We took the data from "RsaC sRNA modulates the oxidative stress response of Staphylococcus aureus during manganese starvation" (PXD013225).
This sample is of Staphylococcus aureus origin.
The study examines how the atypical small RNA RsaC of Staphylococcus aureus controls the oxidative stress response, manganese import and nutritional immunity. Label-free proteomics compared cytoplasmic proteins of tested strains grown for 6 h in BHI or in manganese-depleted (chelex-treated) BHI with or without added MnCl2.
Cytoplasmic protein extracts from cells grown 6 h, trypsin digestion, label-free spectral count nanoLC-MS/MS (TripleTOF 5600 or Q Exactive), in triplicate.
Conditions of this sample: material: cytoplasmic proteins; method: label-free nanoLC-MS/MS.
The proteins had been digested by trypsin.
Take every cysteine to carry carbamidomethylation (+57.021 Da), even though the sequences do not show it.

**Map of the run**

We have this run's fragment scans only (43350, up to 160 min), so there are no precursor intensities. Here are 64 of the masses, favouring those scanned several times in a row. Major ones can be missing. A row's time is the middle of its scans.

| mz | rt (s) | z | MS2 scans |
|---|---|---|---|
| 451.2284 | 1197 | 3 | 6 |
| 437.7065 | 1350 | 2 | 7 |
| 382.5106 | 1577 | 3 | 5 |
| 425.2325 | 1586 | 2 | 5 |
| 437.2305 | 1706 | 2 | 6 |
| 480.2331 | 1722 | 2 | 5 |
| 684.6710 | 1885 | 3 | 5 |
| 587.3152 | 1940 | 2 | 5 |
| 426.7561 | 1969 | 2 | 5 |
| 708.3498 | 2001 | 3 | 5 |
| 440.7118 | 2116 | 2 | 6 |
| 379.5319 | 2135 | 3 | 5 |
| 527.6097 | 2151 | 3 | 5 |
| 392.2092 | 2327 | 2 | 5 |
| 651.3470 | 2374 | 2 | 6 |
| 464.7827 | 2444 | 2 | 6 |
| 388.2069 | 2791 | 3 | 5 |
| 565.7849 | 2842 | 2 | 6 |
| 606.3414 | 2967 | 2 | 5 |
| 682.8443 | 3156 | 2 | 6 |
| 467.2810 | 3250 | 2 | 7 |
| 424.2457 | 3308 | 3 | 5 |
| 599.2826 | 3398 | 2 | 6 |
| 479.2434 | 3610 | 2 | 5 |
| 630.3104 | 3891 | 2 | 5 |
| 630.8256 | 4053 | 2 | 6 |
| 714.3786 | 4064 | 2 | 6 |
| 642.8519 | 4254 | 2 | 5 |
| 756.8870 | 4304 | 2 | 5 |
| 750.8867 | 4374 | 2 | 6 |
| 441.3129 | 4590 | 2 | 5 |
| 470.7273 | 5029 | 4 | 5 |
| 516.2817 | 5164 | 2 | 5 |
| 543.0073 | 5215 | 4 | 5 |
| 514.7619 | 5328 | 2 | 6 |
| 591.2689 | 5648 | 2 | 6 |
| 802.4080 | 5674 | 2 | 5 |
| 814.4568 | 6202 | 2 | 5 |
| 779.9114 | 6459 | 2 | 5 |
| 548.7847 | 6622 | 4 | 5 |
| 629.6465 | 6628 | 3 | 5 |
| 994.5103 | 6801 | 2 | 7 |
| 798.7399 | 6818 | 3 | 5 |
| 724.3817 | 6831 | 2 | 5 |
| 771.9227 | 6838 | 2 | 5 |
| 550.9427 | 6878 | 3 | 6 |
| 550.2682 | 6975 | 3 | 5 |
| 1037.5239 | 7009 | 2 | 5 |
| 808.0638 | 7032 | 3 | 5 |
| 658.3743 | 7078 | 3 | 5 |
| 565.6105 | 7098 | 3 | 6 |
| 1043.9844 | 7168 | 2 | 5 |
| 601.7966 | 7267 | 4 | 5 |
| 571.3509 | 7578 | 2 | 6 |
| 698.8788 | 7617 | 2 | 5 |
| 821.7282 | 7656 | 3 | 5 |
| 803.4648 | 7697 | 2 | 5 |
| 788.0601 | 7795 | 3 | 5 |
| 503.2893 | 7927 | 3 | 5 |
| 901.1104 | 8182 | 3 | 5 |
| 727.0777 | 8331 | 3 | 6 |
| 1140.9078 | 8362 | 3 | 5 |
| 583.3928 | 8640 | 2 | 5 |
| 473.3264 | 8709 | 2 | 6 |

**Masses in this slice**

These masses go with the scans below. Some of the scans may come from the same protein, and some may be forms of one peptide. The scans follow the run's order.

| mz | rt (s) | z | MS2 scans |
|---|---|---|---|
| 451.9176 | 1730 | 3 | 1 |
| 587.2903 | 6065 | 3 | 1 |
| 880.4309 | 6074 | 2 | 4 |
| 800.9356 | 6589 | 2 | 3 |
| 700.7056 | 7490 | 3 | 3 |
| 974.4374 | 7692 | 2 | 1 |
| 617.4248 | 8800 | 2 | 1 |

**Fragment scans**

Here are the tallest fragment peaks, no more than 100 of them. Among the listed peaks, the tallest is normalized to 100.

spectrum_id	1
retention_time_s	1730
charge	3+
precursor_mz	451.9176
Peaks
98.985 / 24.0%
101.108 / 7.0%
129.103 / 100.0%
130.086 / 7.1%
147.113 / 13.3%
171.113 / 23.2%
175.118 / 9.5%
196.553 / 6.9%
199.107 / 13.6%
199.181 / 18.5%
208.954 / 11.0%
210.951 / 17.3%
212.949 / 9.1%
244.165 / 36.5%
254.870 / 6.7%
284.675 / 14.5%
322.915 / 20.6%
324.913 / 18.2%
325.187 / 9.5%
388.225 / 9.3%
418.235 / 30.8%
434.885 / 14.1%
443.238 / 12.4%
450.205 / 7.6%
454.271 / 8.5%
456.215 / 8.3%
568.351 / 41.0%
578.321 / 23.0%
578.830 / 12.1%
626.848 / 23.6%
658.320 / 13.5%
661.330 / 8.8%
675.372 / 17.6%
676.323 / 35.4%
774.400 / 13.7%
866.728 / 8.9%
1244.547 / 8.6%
Peak assignments:
ion	m/z
imm K	101.108
y1-18	129.103
y1-17	130.086
y1	147.113
a2	171.113
b2	199.107
y2	244.165
y5(2+)	284.675
internal PVQ	325.187
y11(3+)	418.235
y4-17	454.271
y5	568.351
y10(2+)	578.321
y11(2+)	626.848
Matches:
* TPTEQTKPVQPK	very likely

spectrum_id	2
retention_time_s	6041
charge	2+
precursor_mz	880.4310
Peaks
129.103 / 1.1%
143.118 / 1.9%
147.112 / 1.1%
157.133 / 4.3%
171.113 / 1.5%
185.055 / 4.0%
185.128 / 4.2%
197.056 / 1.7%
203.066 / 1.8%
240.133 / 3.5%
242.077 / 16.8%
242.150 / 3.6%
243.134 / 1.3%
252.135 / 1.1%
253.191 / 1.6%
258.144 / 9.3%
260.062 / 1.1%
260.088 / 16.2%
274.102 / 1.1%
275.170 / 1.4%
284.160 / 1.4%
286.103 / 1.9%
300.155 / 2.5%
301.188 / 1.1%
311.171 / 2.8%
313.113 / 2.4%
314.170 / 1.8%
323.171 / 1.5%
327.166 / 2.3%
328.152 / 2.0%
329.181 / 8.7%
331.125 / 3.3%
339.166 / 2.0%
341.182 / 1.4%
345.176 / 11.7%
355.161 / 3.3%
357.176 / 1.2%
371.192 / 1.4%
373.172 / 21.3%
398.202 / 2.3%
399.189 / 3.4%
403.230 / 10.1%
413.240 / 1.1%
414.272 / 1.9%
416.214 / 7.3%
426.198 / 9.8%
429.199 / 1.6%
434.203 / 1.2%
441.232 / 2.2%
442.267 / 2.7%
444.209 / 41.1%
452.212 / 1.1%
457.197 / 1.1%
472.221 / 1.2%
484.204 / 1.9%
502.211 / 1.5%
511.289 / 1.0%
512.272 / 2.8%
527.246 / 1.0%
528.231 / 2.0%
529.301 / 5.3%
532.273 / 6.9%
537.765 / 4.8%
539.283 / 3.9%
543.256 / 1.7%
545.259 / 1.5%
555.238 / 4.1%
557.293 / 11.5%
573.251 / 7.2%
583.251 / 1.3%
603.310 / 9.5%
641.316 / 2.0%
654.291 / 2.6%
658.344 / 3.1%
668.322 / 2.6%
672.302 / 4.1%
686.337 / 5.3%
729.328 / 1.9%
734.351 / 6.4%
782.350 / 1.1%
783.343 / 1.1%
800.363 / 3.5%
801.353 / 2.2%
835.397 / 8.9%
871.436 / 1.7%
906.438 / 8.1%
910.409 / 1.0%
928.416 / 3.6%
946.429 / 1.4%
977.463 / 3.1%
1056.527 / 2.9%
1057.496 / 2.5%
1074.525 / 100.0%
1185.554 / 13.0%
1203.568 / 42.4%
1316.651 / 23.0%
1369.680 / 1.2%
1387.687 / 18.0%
Peak assignments:
ion	m/z
y1-18	129.103
internal GL-28	143.118
y1	147.112
internal LA-28	157.133
internal GL	171.113
b2-18	185.055
internal LA	185.128
b2	203.066
internal PAA	240.133
b3-18	242.077
internal GLA	242.150
internal IE	243.134
y2-17	258.144
b3	260.088
y2	275.170
internal AIE	314.170
y3-17	329.181
internal PAAT	341.182
a4	345.176
b4-18	355.161
b4	373.172
y4	403.230
a5	416.214
b5-18	426.198
b5	444.209
internal PAATM	472.221
a6	529.301
y5	532.273
y11(2+)	537.765
b6-18	539.283
internal PAATMA	543.256
b6	557.293
y6	603.310
a7	658.344
b7-18	668.322
b7	686.337
y7	734.351
y8	835.397
y9	906.438
y10	977.463
y11-17	1057.496
y11	1074.525
y12-18	1185.554
y12	1203.568
y13	1316.651
y14-18	1369.680
y14	1387.687
Matches:
* DSGLAIEPAATMAEGAQK	near certain

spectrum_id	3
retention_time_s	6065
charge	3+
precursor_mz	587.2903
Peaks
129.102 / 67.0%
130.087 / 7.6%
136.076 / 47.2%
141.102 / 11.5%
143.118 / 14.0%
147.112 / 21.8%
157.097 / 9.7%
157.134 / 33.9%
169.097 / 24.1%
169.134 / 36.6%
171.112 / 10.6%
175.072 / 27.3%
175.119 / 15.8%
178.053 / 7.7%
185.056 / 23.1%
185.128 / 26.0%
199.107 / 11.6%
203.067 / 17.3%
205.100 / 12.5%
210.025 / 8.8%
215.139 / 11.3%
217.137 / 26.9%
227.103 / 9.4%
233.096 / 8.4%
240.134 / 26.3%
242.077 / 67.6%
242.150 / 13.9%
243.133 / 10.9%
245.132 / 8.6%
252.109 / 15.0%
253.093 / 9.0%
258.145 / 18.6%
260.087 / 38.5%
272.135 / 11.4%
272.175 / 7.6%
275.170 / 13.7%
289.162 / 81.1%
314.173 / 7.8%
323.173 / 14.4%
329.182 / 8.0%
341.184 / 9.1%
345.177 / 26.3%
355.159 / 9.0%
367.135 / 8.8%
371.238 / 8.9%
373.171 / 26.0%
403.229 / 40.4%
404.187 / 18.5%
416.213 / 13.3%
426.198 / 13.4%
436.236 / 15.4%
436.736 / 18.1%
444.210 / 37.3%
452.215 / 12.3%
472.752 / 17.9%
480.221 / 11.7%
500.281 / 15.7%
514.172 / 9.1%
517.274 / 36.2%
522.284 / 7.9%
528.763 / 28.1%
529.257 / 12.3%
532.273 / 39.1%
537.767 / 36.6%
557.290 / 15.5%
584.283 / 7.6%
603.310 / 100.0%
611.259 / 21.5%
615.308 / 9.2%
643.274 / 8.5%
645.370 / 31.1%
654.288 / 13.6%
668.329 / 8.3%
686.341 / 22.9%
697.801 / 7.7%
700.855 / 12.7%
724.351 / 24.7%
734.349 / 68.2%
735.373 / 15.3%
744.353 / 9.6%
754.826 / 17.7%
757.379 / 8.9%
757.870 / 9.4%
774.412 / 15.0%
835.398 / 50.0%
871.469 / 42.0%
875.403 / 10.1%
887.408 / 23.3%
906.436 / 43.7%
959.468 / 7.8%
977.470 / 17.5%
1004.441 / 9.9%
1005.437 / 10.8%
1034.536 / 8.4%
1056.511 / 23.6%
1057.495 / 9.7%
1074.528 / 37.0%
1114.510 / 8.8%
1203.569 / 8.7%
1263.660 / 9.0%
Same neutral mass as scan 2, at another charge and at about the same time. Shared peaks include that scan's y6, y7, y8, y9, y10, y11, y11(2+) and y12.
Peak assignments:
ion	m/z
y1-18	129.102
y1-17	130.087
internal PA-28	141.102
internal GL-28	143.118
y1	147.112
internal LA-28	157.134
internal PA	169.097
internal GL	171.112
a2	175.072
b2-18	185.056
internal LA	185.128
internal EP-28	199.107
b2	203.067
internal TM-28	205.100
internal IE-28	215.139
internal EP	227.103
internal TM	233.096
internal PAA	240.134
b3-18	242.077
internal GLA	242.150
internal IE	243.133
y2-17	258.145
b3	260.087
y2	275.170
internal AIE	314.173
y3-17	329.182
internal PAAT	341.184
a4	345.177
b4-18	355.159
b4	373.171
y4	403.229
a5	416.213
b5-18	426.198
b5	444.210
y11-18(2+)	528.763
y11-17(2+)	529.257
y5	532.273
y11(2+)	537.767
b6	557.290
y6	603.310
b7-18	668.329
b7	686.341
y7	734.349
y8	835.398
y9	906.436
y10-18	959.468
y10	977.470
y11-18	1056.511
y11-17	1057.495
y11	1074.528
y12	1203.569
Matches:
* DSGLAIEPAATMAEGAQK	near certain
Probably co-isolated: LMNHDLYPEKIDNR [z=3] - y1 175.119, b2 245.132, y2 289.162, y3 404.187, y4 517.274, b5 611.259, y5 645.370, y6 774.412, y7 871.469, b7 887.408

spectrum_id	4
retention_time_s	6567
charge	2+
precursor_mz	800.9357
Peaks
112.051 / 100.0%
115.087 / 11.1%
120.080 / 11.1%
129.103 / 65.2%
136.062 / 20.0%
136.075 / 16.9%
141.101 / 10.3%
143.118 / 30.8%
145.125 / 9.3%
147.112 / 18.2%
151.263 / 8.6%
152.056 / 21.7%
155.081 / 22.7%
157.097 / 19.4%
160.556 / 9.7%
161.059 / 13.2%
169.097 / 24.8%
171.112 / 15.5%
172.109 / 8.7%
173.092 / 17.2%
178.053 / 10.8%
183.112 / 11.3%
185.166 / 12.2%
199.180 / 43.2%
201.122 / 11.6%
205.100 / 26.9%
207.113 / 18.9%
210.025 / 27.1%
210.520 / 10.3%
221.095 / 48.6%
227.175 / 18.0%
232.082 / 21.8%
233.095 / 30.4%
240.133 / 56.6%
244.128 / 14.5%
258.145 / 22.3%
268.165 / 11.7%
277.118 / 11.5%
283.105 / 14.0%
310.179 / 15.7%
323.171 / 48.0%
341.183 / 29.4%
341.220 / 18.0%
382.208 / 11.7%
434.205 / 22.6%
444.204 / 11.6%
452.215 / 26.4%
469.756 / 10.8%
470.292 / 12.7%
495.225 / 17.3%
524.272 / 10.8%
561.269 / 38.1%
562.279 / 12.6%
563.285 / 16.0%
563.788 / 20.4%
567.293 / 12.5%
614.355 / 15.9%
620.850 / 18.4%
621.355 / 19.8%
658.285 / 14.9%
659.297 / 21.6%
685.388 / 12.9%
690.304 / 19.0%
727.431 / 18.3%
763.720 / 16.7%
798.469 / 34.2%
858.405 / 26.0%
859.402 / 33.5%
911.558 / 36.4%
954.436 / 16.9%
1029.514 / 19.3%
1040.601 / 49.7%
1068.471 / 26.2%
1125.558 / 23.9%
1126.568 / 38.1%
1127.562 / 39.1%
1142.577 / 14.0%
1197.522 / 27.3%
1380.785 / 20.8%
Peak assignments:
ion	m/z
a2	199.180
y2	221.095
b2	227.175
internal PAA	240.133
internal AAT	244.128
internal SGL	258.145
internal PAAT	341.183
b4	470.292
y6	561.269
b6	614.355
y7	690.304
b7	727.431
b8	798.469
b9	911.558
b10	1040.601
b14	1380.785
Matches:
* ILKDSGLAIEPAATMA	near certain

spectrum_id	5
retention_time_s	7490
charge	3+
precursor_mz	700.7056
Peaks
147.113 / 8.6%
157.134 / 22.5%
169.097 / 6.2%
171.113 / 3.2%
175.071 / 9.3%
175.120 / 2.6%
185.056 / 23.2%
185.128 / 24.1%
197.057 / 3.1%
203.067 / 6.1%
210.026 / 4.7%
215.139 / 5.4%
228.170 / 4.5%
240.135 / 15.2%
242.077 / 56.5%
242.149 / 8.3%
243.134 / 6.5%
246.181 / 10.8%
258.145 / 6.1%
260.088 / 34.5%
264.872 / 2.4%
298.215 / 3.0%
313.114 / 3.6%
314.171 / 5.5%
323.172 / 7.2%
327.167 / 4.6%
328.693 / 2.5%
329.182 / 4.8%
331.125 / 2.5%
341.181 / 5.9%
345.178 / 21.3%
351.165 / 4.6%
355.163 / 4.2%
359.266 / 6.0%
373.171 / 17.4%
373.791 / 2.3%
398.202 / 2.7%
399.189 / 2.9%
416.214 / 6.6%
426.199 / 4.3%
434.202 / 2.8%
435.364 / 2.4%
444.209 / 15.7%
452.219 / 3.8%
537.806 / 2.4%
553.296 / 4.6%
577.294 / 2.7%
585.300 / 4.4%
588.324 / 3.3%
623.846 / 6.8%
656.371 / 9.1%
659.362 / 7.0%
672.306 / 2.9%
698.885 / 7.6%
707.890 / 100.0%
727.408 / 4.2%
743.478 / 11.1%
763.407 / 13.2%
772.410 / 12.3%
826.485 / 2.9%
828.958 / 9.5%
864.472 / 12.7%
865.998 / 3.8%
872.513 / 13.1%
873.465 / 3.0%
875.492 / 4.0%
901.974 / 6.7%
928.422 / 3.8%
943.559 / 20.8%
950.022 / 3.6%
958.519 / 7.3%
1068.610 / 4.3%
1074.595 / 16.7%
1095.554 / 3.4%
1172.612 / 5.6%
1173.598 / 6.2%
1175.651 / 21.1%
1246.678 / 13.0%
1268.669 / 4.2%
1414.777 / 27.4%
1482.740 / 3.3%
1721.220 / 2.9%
Relative to scan 3, this peptide measures about 340.25 Da heavier. Recurring here: that scan's b2, b3, b4, b5 and y1. Shifted by that mass: that scan's y4 to 743.478 (y7 here), y5 to 872.513 (y8 here), y6 to 943.559 (y9 here), y7 to 1074.595 (y10 here), y8 to 1175.651 (y11 here).
Peak assignments:
ion	m/z
y1	147.113
internal LA-28	157.134
internal PA	169.097
internal GL	171.113
a2	175.071
b2-18	185.056
internal LA	185.128
b2	203.067
internal IE-28	215.139
y2-18	228.170
internal PAA	240.135
b3-18	242.077
internal GLA	242.149
internal IE	243.134
y2	246.181
internal SGL	258.145
b3	260.088
internal LAI	298.215
internal AIE	314.171
internal SGLA	329.182
internal PAAT	341.181
a4	345.178
b4-18	355.163
y3	359.266
b4	373.171
a5	416.214
b5-18	426.199
b5	444.209
y10(2+)	537.806
y11(2+)	588.324
y12(2+)	623.846
y13(2+)	659.362
y14-18(2+)	698.885
y14(2+)	707.890
y7	743.478
y15-18(2+)	763.407
y15(2+)	772.410
y16(2+)	828.958
y17(2+)	864.472
y8	872.513
y9	943.559
y10	1074.595
y11	1175.651
y12	1246.678
y14	1414.777
Matches:
* DSGLAIEPAATMAEGAQKIVK	near certain

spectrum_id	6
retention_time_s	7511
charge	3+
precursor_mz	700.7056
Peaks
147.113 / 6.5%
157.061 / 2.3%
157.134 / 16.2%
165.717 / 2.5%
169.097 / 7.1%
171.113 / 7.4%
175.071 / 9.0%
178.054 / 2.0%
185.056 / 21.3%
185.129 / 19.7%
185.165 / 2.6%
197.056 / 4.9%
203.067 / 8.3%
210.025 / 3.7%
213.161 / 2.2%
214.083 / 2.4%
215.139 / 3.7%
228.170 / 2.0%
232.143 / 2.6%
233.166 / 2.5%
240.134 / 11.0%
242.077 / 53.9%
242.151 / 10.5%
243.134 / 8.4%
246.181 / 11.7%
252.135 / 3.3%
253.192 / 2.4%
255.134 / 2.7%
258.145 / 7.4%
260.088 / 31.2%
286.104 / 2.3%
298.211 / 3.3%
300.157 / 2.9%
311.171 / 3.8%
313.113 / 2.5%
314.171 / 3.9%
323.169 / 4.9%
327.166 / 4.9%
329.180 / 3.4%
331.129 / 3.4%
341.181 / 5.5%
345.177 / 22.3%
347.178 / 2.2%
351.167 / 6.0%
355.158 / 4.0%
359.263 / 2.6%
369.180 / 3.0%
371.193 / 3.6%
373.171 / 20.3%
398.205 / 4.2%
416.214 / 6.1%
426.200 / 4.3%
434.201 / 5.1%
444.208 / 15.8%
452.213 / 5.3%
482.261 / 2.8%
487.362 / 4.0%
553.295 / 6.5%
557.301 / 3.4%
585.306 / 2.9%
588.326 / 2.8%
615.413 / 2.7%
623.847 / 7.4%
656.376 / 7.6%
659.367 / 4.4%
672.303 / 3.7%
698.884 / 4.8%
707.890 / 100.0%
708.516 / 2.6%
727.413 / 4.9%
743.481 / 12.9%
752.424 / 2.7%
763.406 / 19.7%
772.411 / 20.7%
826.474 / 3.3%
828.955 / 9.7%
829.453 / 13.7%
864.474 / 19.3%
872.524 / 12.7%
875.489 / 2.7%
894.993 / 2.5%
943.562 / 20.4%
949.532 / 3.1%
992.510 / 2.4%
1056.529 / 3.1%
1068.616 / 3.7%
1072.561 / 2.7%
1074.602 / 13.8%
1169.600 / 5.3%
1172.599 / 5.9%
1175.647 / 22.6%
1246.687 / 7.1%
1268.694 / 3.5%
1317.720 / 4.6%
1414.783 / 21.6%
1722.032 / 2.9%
Same precursor as scan 5 and at about the same time. Shared peaks include that scan's y12, y12(2+), y13(2+), y14, y14(2+), y15(2+), y16(2+) and y17(2+).
Peak assignments:
ion	m/z
y1	147.113
internal LA-28	157.134
internal PA	169.097
internal GL	171.113
a2	175.071
b2-18	185.056
internal LA	185.129
internal IV-28	185.165
b2	203.067
internal IV	213.161
internal IE-28	215.139
y2-18	228.170
internal PAA	240.134
b3-18	242.077
internal GLA	242.151
internal IE	243.134
y2	246.181
internal SGL	258.145
b3	260.088
internal LAI	298.211
internal AIE	314.171
internal SGLA	329.180
internal PAAT	341.181
a4	345.177
b4-18	355.158
y3	359.263
internal EPAA	369.180
b4	373.171
a5	416.214
b5-18	426.200
b5	444.208
y4	487.362
b6	557.301
y11(2+)	588.326
y5	615.413
y12(2+)	623.847
y13(2+)	659.367
y14-18(2+)	698.884
y14(2+)	707.890
y7	743.481
y15-18(2+)	763.406
y15(2+)	772.411
y16(2+)	828.955
y16(2+) 13C	829.453
y17(2+)	864.474
y8	872.524
y9	943.562
y19(2+)	949.532
y10	1074.602
y11	1175.647
y12	1246.687
y13	1317.720
y14	1414.783
Matches:
* DSGLAIEPAATMAEGAQKIVK	near certain

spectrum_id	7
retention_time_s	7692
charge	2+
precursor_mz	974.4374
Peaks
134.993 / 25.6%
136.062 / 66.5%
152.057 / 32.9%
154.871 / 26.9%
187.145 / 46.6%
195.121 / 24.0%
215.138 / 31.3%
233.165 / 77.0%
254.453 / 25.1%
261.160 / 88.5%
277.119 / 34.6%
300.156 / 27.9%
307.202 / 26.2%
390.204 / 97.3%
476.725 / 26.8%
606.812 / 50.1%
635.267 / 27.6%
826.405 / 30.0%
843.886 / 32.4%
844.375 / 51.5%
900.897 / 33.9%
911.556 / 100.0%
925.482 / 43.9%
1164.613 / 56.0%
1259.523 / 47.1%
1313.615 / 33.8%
Peak assignments:
ion	m/z
a2	233.165
b2	261.160
internal FE	277.119
internal EVA	300.156
b3	390.204
b7	826.405
b14(2+)	843.886
y14(2+)	844.375
b15(2+)	900.897
b8	925.482
b10-18	1164.613
y10	1259.523
Matches:
* IFEVAEHVKEMEEDNE	very likely

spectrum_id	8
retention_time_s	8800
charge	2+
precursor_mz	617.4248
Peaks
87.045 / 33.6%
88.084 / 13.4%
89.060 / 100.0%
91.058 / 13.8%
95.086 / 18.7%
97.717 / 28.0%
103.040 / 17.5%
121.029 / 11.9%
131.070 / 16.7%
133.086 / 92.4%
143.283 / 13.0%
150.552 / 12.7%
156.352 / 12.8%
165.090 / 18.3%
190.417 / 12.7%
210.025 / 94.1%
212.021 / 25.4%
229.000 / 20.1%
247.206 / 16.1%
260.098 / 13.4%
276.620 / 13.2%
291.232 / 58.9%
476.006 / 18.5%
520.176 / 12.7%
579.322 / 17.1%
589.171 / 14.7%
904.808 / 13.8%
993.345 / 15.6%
Peak assignments: none made
Matches: not identified

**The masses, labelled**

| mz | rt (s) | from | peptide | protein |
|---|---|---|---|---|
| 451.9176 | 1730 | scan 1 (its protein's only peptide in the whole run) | TPTEQTKPVQPK | isdA (rests on one peptide) |
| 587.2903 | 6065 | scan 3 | DSGLAIEPAATMAEGAQK | sucC |
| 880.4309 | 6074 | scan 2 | DSGLAIEPAATMAEGAQK | sucC |
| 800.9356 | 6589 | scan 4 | ILKDSGLAIEPAATMA | sucC |
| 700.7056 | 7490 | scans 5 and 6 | DSGLAIEPAATMAEGAQKIVK | sucC |
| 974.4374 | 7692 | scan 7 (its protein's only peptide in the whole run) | IFEVAEHVKEMEEDNE | Nicotinate phosphoribosyltransferase (A0AAJ5CTI7) (rests on one peptide) |
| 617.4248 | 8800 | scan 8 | unknown | - |

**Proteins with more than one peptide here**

- Scans 2, 3, 4, 5 and 6: 3 peptides of Succinate--CoA ligase [ADP-forming] subunit beta (sucC, P66871). These scans cover residues 360-383 of its 388 residues.